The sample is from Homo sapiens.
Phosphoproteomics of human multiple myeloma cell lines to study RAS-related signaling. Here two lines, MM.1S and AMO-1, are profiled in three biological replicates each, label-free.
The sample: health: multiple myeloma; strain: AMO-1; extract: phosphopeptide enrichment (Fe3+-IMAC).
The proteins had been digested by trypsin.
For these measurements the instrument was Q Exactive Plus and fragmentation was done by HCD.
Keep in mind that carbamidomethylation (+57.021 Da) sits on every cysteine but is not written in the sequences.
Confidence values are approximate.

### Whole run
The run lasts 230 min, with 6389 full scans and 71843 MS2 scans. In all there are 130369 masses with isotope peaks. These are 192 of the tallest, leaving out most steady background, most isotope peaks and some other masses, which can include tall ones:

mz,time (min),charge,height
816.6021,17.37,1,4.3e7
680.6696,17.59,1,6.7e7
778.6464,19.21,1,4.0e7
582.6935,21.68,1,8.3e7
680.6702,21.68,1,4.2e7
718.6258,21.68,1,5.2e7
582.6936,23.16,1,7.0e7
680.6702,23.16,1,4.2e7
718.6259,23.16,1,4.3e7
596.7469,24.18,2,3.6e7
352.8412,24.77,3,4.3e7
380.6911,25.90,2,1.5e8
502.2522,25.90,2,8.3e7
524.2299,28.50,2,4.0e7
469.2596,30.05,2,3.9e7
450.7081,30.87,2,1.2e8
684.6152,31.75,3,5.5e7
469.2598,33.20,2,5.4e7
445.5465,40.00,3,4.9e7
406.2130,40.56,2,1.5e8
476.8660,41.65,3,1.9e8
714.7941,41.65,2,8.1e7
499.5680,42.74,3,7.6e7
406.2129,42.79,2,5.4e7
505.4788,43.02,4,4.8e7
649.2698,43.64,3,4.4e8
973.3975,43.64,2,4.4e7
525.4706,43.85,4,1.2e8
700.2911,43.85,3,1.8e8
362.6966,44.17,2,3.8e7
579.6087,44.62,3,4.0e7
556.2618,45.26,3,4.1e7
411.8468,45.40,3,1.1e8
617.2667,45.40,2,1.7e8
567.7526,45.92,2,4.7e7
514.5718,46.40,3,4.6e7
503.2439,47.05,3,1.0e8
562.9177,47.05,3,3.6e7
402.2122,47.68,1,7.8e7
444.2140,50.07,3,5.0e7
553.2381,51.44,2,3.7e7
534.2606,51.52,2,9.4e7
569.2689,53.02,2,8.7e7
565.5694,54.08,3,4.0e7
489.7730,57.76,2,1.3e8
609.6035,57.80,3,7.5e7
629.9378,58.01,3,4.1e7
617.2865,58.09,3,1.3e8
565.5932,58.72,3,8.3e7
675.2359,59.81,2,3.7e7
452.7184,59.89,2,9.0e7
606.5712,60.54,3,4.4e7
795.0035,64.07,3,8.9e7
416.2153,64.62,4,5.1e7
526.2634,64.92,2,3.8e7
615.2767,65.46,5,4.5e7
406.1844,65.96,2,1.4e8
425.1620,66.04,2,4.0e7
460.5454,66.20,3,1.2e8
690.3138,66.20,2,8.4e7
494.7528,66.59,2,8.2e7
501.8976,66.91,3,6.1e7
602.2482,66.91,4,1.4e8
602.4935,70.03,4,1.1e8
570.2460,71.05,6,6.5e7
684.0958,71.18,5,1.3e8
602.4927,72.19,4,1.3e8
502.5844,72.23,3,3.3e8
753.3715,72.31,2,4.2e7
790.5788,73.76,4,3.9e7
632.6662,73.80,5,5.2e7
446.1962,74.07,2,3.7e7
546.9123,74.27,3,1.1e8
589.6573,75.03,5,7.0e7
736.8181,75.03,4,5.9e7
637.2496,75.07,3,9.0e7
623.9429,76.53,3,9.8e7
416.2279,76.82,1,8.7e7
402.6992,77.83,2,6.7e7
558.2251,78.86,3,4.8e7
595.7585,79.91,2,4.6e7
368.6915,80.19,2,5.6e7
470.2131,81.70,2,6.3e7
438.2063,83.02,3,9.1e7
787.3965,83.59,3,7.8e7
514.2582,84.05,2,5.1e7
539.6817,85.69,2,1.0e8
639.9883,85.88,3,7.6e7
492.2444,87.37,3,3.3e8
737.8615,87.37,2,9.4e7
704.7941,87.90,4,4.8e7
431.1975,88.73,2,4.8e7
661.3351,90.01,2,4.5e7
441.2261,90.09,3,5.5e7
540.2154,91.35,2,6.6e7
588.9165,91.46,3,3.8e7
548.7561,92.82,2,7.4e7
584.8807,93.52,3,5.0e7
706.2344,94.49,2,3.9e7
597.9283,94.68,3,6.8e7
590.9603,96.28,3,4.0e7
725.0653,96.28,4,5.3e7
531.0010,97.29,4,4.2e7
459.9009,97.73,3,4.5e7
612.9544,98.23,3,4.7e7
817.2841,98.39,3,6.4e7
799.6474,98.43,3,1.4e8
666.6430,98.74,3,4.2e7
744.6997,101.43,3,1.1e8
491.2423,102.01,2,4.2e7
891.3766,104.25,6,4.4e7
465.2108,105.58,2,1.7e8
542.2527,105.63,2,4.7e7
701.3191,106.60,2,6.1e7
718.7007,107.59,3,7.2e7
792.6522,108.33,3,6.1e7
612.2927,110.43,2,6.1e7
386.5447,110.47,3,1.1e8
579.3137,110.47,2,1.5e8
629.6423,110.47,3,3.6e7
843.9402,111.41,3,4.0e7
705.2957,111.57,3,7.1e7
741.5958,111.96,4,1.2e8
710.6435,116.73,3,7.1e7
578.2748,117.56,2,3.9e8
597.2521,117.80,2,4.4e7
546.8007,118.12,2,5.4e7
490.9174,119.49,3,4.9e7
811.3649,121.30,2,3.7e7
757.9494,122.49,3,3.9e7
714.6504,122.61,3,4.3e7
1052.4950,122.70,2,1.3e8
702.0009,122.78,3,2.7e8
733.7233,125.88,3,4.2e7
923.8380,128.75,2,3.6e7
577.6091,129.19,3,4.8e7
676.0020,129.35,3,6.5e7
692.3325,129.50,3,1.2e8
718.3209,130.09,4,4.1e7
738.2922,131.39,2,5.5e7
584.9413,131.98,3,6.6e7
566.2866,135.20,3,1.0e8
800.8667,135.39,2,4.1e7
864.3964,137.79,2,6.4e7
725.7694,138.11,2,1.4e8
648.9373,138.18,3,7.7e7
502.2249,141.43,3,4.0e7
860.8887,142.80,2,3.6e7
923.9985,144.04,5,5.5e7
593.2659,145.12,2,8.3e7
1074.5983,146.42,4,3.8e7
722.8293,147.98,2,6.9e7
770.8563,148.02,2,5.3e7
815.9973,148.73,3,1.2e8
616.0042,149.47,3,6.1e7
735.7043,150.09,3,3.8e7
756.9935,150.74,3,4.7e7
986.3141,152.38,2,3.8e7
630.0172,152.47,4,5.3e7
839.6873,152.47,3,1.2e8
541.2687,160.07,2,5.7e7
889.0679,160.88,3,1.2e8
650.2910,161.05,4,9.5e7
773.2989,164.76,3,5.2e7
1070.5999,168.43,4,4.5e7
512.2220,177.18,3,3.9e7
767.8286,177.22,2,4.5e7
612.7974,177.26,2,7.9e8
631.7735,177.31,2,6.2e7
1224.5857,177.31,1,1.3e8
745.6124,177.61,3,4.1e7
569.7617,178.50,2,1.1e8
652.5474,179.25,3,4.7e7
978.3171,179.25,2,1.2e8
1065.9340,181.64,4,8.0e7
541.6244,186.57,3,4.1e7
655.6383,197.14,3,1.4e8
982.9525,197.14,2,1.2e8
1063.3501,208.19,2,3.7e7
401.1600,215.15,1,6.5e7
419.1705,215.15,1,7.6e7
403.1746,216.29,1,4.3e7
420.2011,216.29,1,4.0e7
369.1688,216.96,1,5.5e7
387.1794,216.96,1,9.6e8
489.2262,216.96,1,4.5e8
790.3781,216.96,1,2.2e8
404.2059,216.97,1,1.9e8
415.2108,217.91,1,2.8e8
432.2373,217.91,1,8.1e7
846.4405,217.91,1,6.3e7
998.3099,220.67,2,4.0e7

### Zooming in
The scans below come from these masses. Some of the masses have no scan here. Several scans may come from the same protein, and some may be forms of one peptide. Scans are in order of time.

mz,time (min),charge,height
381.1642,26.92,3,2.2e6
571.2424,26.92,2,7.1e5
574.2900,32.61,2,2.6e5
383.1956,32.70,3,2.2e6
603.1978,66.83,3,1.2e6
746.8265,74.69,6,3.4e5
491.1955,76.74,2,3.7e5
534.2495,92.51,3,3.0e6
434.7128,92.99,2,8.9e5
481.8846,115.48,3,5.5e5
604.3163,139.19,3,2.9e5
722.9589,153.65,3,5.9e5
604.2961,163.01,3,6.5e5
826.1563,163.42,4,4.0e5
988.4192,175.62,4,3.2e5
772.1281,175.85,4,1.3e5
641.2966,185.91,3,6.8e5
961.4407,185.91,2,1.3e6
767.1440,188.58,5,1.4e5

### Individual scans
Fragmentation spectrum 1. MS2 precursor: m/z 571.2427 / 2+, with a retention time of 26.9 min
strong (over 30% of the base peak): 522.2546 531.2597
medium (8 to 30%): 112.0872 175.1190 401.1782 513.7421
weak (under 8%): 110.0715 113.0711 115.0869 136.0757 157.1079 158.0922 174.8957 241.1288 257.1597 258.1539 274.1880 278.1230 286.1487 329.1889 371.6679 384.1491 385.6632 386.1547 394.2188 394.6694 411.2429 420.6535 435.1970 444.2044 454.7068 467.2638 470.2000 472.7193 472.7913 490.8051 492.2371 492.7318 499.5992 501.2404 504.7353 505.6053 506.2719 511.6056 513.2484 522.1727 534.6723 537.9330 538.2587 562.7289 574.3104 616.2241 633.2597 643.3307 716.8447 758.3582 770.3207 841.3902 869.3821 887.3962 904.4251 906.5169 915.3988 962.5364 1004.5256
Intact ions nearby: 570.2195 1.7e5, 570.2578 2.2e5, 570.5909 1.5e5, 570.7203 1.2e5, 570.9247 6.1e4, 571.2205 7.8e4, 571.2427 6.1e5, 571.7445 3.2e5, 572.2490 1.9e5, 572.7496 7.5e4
Call: REDS(+79.97)YHVR - 0.99
Source protein: Dual specificity protein kinase CLK2 (CLK2, P49760)
Assigned peaks:
mz,ion
522.2546,parent-H3PO4++
175.1190,y1
401.1782,b3
112.0872,Imm-R-NH3
110.0715,Imm-H
643.3307,y5-H3PO4
470.2000,b4-H3PO4
385.6632,b6-H3PO4++
157.1079,y1-H2O
136.0757,Imm-Y
574.3104,y4
633.2597,b5-H3PO4
770.3207,b6-H3PO4
887.3962,y7-H3PO4
411.2429,y3
274.1880,y2
758.3582,y6-H3PO4
394.2188,y3-NH3
444.2044,y7-H3PO4++
869.3821,b7-H3PO4
286.1487,b2
257.1597,y2-NH3
384.1491,b3-NH3
435.1970,b7-H3PO4++
258.1539,a2
158.0922,y1-NH3
562.7289,parent-NH3++

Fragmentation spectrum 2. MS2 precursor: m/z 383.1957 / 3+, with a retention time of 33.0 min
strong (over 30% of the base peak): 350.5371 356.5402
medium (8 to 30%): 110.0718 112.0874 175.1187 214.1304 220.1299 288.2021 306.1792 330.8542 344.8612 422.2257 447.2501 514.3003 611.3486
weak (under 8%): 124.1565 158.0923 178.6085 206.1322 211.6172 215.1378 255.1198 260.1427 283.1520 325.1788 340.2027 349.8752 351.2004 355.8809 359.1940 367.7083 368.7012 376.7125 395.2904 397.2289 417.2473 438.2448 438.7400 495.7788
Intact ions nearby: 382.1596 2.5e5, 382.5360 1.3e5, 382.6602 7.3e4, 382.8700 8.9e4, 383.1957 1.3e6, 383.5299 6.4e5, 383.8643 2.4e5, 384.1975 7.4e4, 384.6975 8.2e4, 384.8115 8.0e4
Call: RGS(+79.97)RPPEIR - 0.99
Source protein: RAS guanyl-releasing protein 2 (RASGRP2, Q7LDG7)
Assigned peaks:
mz,ion
350.5371,parent-H3PO4+++
220.1299,b4-H3PO4++
288.2021,y2
175.1187,y1
514.3003,y4
611.3486,y5
214.1304,b2
112.0874,Imm-R-NH3
306.1792,y5++
447.2501,y8-H3PO4++
438.2448,b8-H3PO4++
158.0923,y1-NH3
417.2473,y3
283.1520,b3-H3PO4

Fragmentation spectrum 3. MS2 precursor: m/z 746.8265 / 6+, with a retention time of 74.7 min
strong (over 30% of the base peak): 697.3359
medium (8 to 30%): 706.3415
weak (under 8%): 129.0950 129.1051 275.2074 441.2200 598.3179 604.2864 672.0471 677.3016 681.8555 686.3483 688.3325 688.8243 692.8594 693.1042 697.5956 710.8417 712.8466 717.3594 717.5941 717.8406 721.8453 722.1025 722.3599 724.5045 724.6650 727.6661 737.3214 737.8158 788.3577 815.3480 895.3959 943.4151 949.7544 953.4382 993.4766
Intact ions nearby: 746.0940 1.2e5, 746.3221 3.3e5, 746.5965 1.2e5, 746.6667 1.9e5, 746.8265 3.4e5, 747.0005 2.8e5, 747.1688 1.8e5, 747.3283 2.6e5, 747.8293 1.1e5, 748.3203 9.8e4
Call: unidentified

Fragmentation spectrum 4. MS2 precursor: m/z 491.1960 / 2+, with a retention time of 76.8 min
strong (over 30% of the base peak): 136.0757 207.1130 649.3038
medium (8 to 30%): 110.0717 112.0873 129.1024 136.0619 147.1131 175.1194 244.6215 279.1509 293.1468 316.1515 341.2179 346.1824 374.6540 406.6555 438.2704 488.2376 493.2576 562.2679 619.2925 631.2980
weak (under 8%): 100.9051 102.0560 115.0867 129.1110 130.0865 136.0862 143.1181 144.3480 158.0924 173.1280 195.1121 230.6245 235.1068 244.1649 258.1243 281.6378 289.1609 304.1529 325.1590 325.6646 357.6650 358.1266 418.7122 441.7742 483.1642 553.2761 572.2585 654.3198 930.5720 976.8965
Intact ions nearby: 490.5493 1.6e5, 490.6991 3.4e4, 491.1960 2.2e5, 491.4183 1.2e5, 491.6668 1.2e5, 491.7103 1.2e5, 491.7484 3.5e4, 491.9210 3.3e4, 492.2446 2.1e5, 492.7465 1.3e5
Call: AYSS(+79.97)FGGGR - 0.90; AYS(+79.97)SFGGGR - 0.05
Localization is not certain.
Source protein: Eukaryotic translation initiation factor 4H (EIF4H, Q15056)
Assigned peaks, assuming the first:
mz,ion
136.0757,Imm-Y
207.1130,a2
649.3038,y7-H3PO4
346.1824,y4
175.1194,y1
112.0873,Imm-R-NH3
562.2679,y6-H3PO4
235.1068,b2
158.0924,y1-NH3
289.1609,y3
281.6378,y6-H3PO4++
325.1590,y7-H3PO4++

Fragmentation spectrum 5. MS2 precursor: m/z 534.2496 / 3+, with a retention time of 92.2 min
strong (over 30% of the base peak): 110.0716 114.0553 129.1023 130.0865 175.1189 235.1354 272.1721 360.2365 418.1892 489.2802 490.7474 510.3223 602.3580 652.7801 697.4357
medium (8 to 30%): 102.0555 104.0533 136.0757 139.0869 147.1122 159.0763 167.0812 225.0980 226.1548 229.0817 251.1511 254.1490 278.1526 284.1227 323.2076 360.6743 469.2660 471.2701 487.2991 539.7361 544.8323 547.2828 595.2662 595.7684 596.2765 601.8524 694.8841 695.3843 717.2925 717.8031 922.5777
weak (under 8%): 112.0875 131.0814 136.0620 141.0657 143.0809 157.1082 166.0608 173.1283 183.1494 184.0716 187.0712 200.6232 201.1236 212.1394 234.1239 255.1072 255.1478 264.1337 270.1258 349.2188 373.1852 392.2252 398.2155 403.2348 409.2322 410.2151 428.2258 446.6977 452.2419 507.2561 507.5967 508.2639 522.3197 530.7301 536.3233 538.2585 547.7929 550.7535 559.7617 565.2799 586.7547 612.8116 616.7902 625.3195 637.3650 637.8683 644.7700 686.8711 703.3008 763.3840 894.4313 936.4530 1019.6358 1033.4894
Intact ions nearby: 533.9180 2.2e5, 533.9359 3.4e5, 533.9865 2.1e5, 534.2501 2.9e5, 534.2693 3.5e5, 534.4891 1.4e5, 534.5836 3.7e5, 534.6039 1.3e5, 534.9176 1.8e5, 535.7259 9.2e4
Call: RSRS(+79.97)PPTSELMMK via the M+1 peak - 0.85; another sequence or form - 0.15
Source protein: Centrosomal P4.1-associated protein (CPAP, Q9HC77)
Assigned peaks:
mz,ion
129.1023,y1-H2O
235.1354,b4-H3PO4++
490.7474,b9-H3PO4++
130.0865,y1-NH3
147.1122,y1
539.7361,b9++
102.0555,Imm-E
104.0533,Imm-M
469.2660,b4-H3PO4
596.2765,b10++
360.6743,y6-H2O++
284.1227,b4++
278.1526,y2
612.8116,b11-H3PO4++
112.0875,Imm-R-NH3
200.6232,b3++
936.4530,y8
530.7301,b9-H2O++

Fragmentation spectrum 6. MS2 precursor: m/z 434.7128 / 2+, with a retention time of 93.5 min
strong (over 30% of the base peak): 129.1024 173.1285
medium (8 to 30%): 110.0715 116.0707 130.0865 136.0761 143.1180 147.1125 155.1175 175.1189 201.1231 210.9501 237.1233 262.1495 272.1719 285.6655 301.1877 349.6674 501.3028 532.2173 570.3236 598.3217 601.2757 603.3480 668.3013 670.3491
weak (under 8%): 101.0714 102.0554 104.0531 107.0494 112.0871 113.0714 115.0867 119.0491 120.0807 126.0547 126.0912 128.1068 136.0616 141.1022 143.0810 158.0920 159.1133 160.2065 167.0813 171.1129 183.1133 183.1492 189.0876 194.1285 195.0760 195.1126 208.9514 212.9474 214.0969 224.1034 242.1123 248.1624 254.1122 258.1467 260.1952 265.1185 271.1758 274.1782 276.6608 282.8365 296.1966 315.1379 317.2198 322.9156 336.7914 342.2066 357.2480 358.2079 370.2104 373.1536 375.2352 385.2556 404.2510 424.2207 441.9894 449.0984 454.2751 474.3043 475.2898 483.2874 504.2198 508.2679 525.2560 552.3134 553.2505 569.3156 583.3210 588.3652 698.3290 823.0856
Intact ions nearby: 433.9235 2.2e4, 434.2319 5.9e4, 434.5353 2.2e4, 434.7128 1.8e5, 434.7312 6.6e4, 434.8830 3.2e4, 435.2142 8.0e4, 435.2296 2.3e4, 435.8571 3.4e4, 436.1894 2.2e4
Call: SLS(+79.97)PSGLK - 0.70; SLS(+79.97)GSPLK - 0.25
More than one peptide fits the precursor and some of the fragments.
Source protein: Centrosomal P4.1-associated protein (CPAP, Q9HC77), if the peptide is right
Assigned peaks, assuming the first:
mz,ion
173.1285,a2
129.1024,y1-H2O
570.3236,y6-H3PO4
201.1231,b2
147.1125,y1
130.0865,y1-NH3
501.3028,y5
668.3013,y6
285.6655,y6-H3PO4++
183.1133,b2-H2O
242.1123,internal-PSG
342.2066,y7-H3PO4++
483.2874,y5-H2O
260.1952,y2
317.2198,y3
404.2510,y4
224.1034,internal-PSG-H2O
258.1467,internal-SGL

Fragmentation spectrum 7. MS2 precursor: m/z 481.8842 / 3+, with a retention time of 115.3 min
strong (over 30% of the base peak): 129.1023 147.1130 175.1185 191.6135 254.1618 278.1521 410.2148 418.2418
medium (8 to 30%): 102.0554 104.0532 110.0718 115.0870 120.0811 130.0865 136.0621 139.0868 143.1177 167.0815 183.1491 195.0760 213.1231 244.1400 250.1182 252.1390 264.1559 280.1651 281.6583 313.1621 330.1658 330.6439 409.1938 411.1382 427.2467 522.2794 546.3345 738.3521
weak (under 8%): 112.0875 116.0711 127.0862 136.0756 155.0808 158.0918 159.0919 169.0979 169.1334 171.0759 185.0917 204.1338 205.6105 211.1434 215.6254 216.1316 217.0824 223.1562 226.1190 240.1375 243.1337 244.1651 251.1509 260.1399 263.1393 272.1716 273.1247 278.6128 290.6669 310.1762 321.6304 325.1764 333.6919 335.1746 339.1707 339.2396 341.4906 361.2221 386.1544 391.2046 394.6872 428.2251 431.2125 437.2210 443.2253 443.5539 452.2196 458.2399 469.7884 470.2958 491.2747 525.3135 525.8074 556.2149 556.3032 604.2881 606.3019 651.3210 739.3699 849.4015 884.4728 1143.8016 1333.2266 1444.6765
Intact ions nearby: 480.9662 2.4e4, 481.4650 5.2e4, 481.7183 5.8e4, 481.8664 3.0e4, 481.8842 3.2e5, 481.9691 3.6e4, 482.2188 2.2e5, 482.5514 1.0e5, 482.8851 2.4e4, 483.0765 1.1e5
Call: SRS(+79.97)PPTSELMMK - 0.98
Source protein: Centrosomal P4.1-associated protein (CPAP, Q9HC77)
Assigned peaks:
mz,ion
129.1023,y1-H2O
410.2148,b4-H3PO4
278.1521,y2
147.1130,y1
130.0865,y1-NH3
104.0532,Imm-M
522.2794,y4
411.1382,b3
313.1621,b3-H3PO4
409.1938,y3
738.3521,y6
330.1658,internal-SEL
244.1400,b2
102.0554,Imm-E
112.0875,Imm-R-NH3
651.3210,y5
431.2125,internal-TSEL
205.6105,b4-H3PO4++

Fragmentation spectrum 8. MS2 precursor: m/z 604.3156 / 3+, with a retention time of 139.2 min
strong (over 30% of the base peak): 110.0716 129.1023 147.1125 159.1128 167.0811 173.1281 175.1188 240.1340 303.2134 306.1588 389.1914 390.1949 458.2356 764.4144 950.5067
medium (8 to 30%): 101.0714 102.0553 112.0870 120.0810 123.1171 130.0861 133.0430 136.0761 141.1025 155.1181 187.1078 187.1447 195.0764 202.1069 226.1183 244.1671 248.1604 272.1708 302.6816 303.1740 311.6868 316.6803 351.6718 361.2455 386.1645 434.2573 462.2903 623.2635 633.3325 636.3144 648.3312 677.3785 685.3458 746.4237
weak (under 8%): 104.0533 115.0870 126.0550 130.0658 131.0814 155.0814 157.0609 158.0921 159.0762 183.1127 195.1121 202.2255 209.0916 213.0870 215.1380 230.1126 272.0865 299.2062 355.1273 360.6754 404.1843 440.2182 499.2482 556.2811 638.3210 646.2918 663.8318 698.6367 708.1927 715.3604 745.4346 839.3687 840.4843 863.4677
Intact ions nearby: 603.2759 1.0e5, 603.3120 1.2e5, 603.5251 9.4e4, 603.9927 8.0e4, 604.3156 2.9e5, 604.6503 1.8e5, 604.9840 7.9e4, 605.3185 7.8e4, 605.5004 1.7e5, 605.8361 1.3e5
Call: QKNS(+79.97)PLLSVSSQTITK - 0.80; QKNSPLLS(+79.97)VSSQTITK - 0.20
Localization is not certain.
Source protein: RING finger protein 214 (RNF214, Q8ND24)
Assigned peaks, assuming the first:
mz,ion
129.1023,y1-H2O
764.4144,y7
147.1125,y1
950.5067,y9
240.1340,b2-NH3
120.0810,b2-H2O++
677.3785,y6
130.0861,y1-NH3
101.0714,a1
248.1604,y2
462.2903,y4
361.2455,y3
863.4677,y8
440.2182,b4-H3PO4

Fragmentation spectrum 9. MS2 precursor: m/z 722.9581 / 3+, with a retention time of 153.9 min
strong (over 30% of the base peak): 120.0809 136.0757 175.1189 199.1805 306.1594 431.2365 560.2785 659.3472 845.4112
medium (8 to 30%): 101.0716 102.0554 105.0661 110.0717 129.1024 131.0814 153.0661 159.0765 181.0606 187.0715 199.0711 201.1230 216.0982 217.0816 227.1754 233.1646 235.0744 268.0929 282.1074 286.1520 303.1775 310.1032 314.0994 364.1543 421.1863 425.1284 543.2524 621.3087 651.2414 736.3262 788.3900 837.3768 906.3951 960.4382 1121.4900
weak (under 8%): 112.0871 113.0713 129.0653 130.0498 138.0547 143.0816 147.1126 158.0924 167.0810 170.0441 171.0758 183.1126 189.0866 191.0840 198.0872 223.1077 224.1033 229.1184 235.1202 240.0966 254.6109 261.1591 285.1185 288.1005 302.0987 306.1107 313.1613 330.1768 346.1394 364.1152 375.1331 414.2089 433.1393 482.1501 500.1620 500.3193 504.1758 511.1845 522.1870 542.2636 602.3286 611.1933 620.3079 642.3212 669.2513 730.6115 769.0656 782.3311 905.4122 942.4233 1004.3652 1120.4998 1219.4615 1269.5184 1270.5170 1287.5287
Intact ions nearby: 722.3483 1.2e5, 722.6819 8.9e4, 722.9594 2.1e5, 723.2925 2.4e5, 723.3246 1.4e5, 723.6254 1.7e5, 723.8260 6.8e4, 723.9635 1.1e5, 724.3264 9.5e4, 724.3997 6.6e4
Call: ASM(+15.99)SEFLES(+79.97)EDGEVEQQR - 0.99
Source protein: Polycomb protein SUZ12 (SUZ12, Q15022)
Assigned peaks:
mz,ion
560.2785,y4
659.3472,y5
175.1189,y1
845.4112,y7
431.2365,y3
120.0809,Imm-F
102.0554,Imm-E
960.4382,y8
235.0744,internal-SM(+15.99)
303.1775,y2
199.0711,internal-SE-H2O
187.0715,internal-GE
788.3900,y6
159.0765,b2
201.1230,internal-EV-CO
217.0816,internal-SE
101.0716,Imm-Q
543.2524,y4-NH3
286.1520,y2-NH3
233.1646,internal-FL-CO
131.0814,a2
651.2414,b6-H2O
414.2089,y3-NH3
504.1758,b5-H2O
306.1107,b3
302.0987,internal-EDG
542.2636,y4-H2O
288.1005,b3-H2O
375.1331,b4-H2O
642.3212,y5-NH3
158.0924,y1-NH3
511.1845,internal-M(+15.99)SEF
942.4233,y8-H2O
669.2513,b6
189.0866,internal-SE-CO
364.1152,internal-M(+15.99)SE
522.1870,b5
330.1768,y5++
229.1184,internal-EV
261.1591,internal-FL
112.0871,Imm-R-NH3

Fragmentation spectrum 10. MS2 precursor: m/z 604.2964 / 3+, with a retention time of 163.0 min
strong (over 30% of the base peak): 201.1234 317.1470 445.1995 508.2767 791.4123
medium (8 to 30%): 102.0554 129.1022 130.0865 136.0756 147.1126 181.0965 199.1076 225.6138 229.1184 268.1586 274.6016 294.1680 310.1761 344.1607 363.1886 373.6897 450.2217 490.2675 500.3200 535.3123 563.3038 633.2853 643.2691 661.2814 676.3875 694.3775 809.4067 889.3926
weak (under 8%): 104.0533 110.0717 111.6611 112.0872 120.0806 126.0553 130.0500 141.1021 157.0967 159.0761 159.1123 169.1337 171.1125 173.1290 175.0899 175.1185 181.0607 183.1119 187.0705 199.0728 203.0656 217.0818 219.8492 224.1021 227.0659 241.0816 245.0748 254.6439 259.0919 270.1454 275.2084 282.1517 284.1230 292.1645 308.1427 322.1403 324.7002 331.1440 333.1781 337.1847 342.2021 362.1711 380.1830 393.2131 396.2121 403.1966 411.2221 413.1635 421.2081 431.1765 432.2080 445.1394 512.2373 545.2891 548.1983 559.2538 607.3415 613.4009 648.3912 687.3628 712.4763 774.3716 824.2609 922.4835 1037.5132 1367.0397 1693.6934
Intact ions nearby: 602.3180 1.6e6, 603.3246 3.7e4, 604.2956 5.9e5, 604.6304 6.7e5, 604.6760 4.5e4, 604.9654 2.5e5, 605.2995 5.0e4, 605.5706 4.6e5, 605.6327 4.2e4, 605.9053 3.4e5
Call: RHS(+79.97)SLIDIDSVPTYK - 0.90; RHSS(+79.97)LIDIDSVPTYK - 0.10
Localization is not certain.
Source protein: RAS guanyl-releasing protein 2 (RASGRP2, Q7LDG7)
Assigned peaks, assuming the first:
mz,ion
508.2767,y4
445.1995,b7++
791.4123,b7-H3PO4
201.1234,internal-SL
809.4067,y7
310.1761,y2
450.2217,b4-H3PO4
563.3038,b5-H3PO4
661.2814,b5
129.1022,y1-H2O
889.3926,b7
294.1680,b2
694.3775,y6
490.2675,y4-H2O
229.1184,internal-ID
225.6138,b4-H3PO4++
181.0965,internal-PT-H2O
147.1126,y1
136.0756,Imm-Y
363.1886,b3-H3PO4
199.1076,internal-PT
344.1607,internal-PTY-H2O
676.3875,b6-H3PO4
274.6016,b4++
643.2691,b5-H2O
633.2853,a5
130.0865,y1-NH3
396.2121,b7-H3PO4++
1037.5132,y9
110.0717,Imm-H
774.3716,b6
331.1440,b5++
411.2221,y3
362.1711,internal-PTY
203.0656,internal-DS
171.1125,internal-PT-CO
292.1645,y2-H2O
607.3415,y5
322.1403,b5-H2O++
173.1290,internal-SL-CO
922.4835,y8
183.1119,internal-SL-H2O
393.2131,y3-H2O
559.2538,b9++
112.0872,Imm-R-NH3
548.1983,b4
431.1765,internal-DIDS
282.1517,b5-H3PO4++
342.2021,internal-LID
254.6439,y4++

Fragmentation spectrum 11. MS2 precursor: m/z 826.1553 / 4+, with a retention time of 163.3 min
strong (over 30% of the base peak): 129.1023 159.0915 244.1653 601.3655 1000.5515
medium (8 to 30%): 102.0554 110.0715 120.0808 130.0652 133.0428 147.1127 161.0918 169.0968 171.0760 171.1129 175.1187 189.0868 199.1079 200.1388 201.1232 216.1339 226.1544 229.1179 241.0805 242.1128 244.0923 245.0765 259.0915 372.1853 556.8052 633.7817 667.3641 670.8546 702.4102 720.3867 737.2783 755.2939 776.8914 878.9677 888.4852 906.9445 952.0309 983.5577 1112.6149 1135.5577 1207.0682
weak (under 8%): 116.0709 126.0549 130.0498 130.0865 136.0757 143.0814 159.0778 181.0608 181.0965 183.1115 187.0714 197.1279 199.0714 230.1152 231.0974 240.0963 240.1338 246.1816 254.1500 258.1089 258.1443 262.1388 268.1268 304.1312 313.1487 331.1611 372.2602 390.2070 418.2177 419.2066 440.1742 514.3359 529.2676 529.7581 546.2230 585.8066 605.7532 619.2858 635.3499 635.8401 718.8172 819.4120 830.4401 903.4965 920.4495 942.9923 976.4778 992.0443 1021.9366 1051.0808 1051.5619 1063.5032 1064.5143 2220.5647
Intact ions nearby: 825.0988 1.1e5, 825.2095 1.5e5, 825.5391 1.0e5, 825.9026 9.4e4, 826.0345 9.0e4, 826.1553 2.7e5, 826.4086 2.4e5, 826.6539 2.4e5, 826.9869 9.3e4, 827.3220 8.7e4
Call: SKSS(+79.97)PTSPTSCTPPPRPPVLEEWTSAAKPK via the M+1 peak - 0.55; SKS(+79.97)SPTSPTSCTPPPRPPVLEEWTSAAKPK via the M+1 peak - 0.20; SKSSPTS(+79.97)PTSCTPPPRPPVLEEWTSAAKPK via the M+1 peak - 0.15; another sequence or form - 0.10
Localization is not certain.
Source protein: RAS guanyl-releasing protein 2 (RASGRP2, Q7LDG7)
Assigned peaks, assuming the first:
mz,ion
129.1023,y1-H2O
1000.5515,y18++
159.0915,Imm-W
601.3655,y6
244.1653,y2
102.0554,Imm-E
702.4102,y7
952.0309,y17++
216.1339,b2
147.1127,y1
670.8546,y12-H2O++
888.4852,y8
667.3641,y18+++
133.0428,Imm-C(cam)
201.1232,y6+++
226.1544,y2-H2O
755.2939,b7
372.1853,b4-H3PO4
199.1079,b2-NH3
737.2783,b7-H2O
1207.0682,b22++
331.1611,internal-TSAA
143.0814,b3-H2O++
372.2602,y3
1051.0808,y19++
514.3359,y5
130.0865,y1-NH3
992.0443,y18-NH3++
230.1152,internal-SAA
903.4965,y16++

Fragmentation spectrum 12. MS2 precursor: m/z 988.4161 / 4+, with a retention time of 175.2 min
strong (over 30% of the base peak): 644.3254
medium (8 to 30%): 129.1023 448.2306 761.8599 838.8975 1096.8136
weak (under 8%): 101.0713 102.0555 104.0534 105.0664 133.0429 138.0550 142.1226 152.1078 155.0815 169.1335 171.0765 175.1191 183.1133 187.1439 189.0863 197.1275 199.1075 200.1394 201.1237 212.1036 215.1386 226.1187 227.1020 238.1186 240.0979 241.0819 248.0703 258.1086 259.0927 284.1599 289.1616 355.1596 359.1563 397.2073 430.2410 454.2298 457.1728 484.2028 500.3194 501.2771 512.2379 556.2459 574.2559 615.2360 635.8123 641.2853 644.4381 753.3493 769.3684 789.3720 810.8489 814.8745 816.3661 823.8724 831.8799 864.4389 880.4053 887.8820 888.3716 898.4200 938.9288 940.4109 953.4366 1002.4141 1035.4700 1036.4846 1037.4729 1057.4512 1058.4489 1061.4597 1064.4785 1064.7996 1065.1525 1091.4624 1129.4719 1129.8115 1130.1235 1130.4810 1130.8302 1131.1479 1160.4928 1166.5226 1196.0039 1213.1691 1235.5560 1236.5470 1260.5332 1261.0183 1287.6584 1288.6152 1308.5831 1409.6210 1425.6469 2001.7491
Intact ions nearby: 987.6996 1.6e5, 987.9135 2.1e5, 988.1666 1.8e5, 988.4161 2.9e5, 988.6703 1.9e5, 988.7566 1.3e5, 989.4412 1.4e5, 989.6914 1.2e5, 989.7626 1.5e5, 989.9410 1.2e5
Call: LTSCTPGLEDEKEAS(+79.97)ENETDMEDPREIQTDSWR via the M+2 peak - 0.85; another sequence or form - 0.15
Source protein: Nesprin-2 (SYNE2, Q8WXH0)
Assigned peaks:
mz,ion
644.3254,y10++
448.2306,y3
215.1386,b2
187.1439,a2
831.8799,y13++
284.1599,b3-H2O
197.1275,b2-H2O
175.1191,y1
1129.8115,b29+++ 13C
512.2379,internal-PGLED
1196.0039,y20-H3PO4++
155.0815,internal-PG
248.0703,internal-SC
171.0765,internal-TS-H2O
635.8123,y10-NH3++
102.0555,Imm-E
397.2073,internal-PGLE
1260.5332,y21-H3PO4++
104.0534,Imm-M
1160.4928,b21-H3PO4++
133.0429,Imm-C(cam)
101.0713,Imm-Q
189.0863,internal-TS
1061.4597,y17++
1129.4719,b29+++
199.1075,internal-TP

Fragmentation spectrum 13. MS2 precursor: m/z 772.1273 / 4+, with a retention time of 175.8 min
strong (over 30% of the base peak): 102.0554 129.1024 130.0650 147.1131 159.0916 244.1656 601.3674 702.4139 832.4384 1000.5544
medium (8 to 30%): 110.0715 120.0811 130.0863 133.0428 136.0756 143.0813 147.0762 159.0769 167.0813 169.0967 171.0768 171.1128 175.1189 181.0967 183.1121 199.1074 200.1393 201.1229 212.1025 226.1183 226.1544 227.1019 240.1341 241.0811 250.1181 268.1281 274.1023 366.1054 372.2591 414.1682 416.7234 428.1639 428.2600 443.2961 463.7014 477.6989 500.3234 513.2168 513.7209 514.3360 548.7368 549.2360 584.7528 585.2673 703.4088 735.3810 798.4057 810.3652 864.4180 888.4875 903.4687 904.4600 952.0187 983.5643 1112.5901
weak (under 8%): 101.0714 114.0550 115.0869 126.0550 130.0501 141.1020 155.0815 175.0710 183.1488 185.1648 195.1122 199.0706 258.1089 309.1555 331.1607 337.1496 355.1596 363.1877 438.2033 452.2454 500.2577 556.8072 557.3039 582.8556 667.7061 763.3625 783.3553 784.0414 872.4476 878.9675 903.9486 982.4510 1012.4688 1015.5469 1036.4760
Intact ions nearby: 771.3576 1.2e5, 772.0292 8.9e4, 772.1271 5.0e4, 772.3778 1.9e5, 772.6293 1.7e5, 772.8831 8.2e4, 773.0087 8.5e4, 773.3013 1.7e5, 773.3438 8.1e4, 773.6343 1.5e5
Call: SSPTS(+79.97)PTSCTPPPRPPVLEEWTSAAKPK - 0.40; SSPTSPTSCT(+79.97)PPPRPPVLEEWTSAAKPK - 0.10; SSPTSPTS(+79.97)CTPPPRPPVLEEWTSAAKPK - 0.10; SS(+79.97)PTSPTSCTPPPRPPVLEEWTSAAKPK - 0.10; another sequence or form - 0.30
Localization is not certain.
Source protein: RAS guanyl-releasing protein 2 (RASGRP2, Q7LDG7), if the peptide is right
Assigned peaks, assuming the first:
mz,ion
159.0916,Imm-W
129.1024,y1-H2O
102.0554,Imm-E
1000.5544,y18++
601.3674,y6
702.4139,y7
244.1656,y2
147.1131,y1
514.3360,y5
226.1544,y2-H2O
372.2591,y3
888.4875,y8
952.0187,y17++
130.0863,y1-NH3
147.0762,a2
443.2961,y4
366.1054,internal-PTS(+79.97)
133.0428,Imm-C(cam)
331.1607,internal-TSAA
355.1596,b4-H2O
175.0710,b2
500.2577,y9-H2O++

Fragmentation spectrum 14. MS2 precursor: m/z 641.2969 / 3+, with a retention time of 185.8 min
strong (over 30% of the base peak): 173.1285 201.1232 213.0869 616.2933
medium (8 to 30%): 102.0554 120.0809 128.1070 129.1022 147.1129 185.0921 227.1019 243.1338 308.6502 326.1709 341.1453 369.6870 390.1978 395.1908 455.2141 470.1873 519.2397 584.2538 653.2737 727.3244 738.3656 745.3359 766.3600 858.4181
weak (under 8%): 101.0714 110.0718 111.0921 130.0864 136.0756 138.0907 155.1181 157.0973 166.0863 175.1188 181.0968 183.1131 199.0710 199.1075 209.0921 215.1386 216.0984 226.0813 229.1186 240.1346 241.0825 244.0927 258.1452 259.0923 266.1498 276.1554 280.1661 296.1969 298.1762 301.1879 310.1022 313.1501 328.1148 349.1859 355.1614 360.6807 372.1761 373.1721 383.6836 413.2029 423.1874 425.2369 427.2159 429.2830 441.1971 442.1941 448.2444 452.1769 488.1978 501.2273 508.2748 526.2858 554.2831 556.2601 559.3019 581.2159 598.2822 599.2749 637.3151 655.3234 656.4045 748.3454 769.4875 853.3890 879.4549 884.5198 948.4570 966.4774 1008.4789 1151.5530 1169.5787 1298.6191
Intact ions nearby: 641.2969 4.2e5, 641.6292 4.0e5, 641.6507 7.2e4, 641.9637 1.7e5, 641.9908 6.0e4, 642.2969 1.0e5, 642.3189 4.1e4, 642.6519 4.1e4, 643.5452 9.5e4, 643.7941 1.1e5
Call: VTPDIEES(+79.97)LLEPENEK - 0.98
Source protein: Scaffold attachment factor B2 (SAFB2, Q14151)
Assigned peaks:
mz,ion
616.2933,y5
173.1285,a2
213.0869,internal-PD
201.1232,b2
308.6502,y5++
727.3244,y6-H2O
102.0554,Imm-E
390.1978,y3
745.3359,y6
129.1022,y1-H2O
326.1709,internal-PDI
455.2141,internal-PDIE
766.3600,b7-H2O
470.1873,internal-EPEN
584.2538,internal-PDIEE
858.4181,y7
243.1338,internal-IE
341.1453,internal-PEN
147.1129,y1
185.0921,internal-PD-CO
227.1019,internal-EP
519.2397,y4
395.1908,b4-H2O
298.1762,b3
209.0921,internal-EP-H2O
258.1452,y2-H2O
501.2273,y4-H2O
373.1721,y6++
215.1386,internal-IE-CO
130.0864,y1-NH3
1298.6191,y11-H3PO4
199.1075,internal-TP
181.0968,internal-TP-H2O
276.1554,y2
244.0927,internal-EN
966.4774,b9-H3PO4
508.2748,b5-H2O
853.3890,b8-H3PO4
427.2159,internal-TPDI
598.2822,y5-H2O
637.3151,b6-H2O
259.0923,internal-EE
280.1661,b3-H2O
183.1131,b2-H2O
655.3234,b6
526.2858,b5
226.0813,internal-EN-H2O
372.1761,internal-IEE
413.2029,b4
216.0984,internal-EN-CO
241.0825,internal-EE-H2O
229.1186,internal-DI

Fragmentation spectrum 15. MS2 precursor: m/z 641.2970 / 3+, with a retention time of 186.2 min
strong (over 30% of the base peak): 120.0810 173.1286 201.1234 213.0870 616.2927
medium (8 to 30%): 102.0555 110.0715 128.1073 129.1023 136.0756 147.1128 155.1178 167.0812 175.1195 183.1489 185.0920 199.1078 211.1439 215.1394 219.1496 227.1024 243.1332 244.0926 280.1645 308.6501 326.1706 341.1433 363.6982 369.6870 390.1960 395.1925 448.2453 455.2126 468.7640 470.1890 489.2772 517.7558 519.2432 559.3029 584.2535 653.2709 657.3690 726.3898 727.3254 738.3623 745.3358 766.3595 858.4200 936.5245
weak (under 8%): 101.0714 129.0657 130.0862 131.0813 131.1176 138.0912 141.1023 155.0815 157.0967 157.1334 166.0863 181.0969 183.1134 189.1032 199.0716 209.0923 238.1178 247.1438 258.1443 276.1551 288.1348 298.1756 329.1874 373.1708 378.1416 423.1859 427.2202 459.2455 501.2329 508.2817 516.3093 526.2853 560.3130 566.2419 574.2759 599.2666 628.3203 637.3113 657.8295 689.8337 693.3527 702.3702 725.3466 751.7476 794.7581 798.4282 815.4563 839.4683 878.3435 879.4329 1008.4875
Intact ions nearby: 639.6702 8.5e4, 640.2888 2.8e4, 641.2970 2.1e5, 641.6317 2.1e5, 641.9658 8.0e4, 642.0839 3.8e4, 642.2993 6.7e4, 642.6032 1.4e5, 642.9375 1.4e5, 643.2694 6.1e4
The same precursor as scan 14 and at about the same time. Recurring here: scan 14's y2, y3, y4, y5, y5++, y6, y6++ and y7.
Call: VTPDIEES(+79.97)LLEPENEK - 0.95
Source protein: Scaffold attachment factor B2 (SAFB2, Q14151)
Assigned peaks:
mz,ion
616.2927,y5
173.1286,a2
201.1234,b2
308.6501,y5++
129.1023,y1-H2O
102.0555,Imm-E
326.1706,internal-PDI
455.2126,internal-PDIE
390.1960,y3
727.3254,y6-H2O
745.3358,y6
858.4200,y7
766.3595,b7-H2O
341.1433,internal-PEN
147.1128,y1
395.1925,b4-H2O
584.2535,internal-PDIEE
470.1890,internal-EPEN
519.2432,y4
280.1645,b3-H2O
298.1756,b3
427.2202,internal-TPDI
373.1708,y6++
258.1443,y2-H2O
599.2666,y5-NH3
130.0862,y1-NH3
526.2853,b5
183.1134,b2-H2O
276.1551,y2
501.2329,y4-H2O

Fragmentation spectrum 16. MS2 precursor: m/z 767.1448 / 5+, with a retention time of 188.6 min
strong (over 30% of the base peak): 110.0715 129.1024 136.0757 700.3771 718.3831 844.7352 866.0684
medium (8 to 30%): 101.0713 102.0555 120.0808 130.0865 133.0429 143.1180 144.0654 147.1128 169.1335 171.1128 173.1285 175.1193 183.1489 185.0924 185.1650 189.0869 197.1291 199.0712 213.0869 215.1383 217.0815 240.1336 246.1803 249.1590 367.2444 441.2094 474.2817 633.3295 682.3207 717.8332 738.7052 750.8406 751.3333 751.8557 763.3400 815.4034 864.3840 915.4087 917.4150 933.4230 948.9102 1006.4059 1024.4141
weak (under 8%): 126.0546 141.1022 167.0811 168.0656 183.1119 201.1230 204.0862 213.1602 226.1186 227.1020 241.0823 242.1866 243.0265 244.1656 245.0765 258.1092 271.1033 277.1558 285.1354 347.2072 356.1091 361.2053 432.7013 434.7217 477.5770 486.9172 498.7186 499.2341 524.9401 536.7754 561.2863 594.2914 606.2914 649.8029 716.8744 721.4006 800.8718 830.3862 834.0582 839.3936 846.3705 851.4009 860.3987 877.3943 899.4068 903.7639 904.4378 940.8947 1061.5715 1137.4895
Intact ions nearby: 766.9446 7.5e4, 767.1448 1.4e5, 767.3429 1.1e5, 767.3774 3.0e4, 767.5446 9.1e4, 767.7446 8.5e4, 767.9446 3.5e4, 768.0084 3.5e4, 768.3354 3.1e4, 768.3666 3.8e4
Call: LYFHSDTCLPLRPQEM(+15.99)EVDS(+79.97)EDEKDPEWLR via the M+1 peak - 0.90
Source protein: Polycomb protein SUZ12 (SUZ12, Q15022)
Assigned peaks:
mz,ion
700.3771,y5
136.0757,Imm-Y
110.0715,Imm-H
102.0555,Imm-E
120.0808,Imm-F
1024.4141,b8
133.0429,Imm-C(cam)
175.1193,y1
249.1590,a2
815.4034,y6
101.0713,Imm-Q
750.8406,y12-H3PO4++
763.3400,b6
367.2444,internal-PLR
864.3840,b7
1006.4059,b8-H2O
474.2817,y3
649.8029,y10-H2O++
536.7754,y8++
432.7013,b7++
594.2914,y9++
277.1558,b2
721.4006,internal-PLRPQE
1137.4895,b9
846.3705,b7-H2O
561.2863,b4

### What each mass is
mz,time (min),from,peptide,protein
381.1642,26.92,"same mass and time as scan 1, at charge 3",REDS(+79.97)YHVR,CLK2
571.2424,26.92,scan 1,REDS(+79.97)YHVR,CLK2
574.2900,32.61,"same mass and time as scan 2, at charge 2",RGS(+79.97)RPPEIR,RASGRP2
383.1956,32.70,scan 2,RGS(+79.97)RPPEIR,RASGRP2
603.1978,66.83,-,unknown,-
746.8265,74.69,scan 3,unknown,-
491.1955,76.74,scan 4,AYSS(+79.97)FGGGR (site uncertain),EIF4H
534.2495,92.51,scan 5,RSRS(+79.97)PPTSELMMK via the M+1 peak,CPAP
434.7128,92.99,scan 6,SLS(+79.97)PSGLK (uncertain),"CPAP, if the peptide is right"
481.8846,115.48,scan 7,SRS(+79.97)PPTSELMMK,CPAP
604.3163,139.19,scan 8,QKNS(+79.97)PLLSVSSQTITK (site uncertain),RNF214
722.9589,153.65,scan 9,ASM(+15.99)SEFLES(+79.97)EDGEVEQQR,SUZ12
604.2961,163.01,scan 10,RHS(+79.97)SLIDIDSVPTYK (site uncertain),RASGRP2
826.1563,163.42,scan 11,SKSS(+79.97)PTSPTSCTPPPRPPVLEEWTSAAKPK via the M+1 peak (site uncertain),RASGRP2
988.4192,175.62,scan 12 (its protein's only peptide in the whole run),LTSCTPGLEDEKEAS(+79.97)ENETDMEDPREIQTDSWR via the M+2 peak,SYNE2 (rests on one peptide)
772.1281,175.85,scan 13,SSPTS(+79.97)PTSCTPPPRPPVLEEWTSAAKPK (only a guess),"RASGRP2, if the peptide is right"
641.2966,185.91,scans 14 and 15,VTPDIEES(+79.97)LLEPENEK,SAFB2
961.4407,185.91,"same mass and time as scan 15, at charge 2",VTPDIEES(+79.97)LLEPENEK,SAFB2
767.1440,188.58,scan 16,LYFHSDTCLPLRPQEM(+15.99)EVDS(+79.97)EDEKDPEWLR via the M+1 peak,SUZ12

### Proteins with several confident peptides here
- Scans 2, 10 and 11: 3 peptides of RAS guanyl-releasing protein 2 (RASGRP2, Q7LDG7). These scans cover residues 114-128, 388-417 and 585-593 of its 609 residues. Scan 13 may belong here too.
- Scans 5 and 7: 2 peptides of Centrosomal P4.1-associated protein (CPAP, Q9HC77). These scans cover residues 856-868 of its 1338 residues. Scan 6 may belong here too.
- Scans 9 and 16: 2 peptides of Polycomb protein SUZ12 (SUZ12, Q15022). These scans cover residues 538-555 and 564-593 of its 739 residues.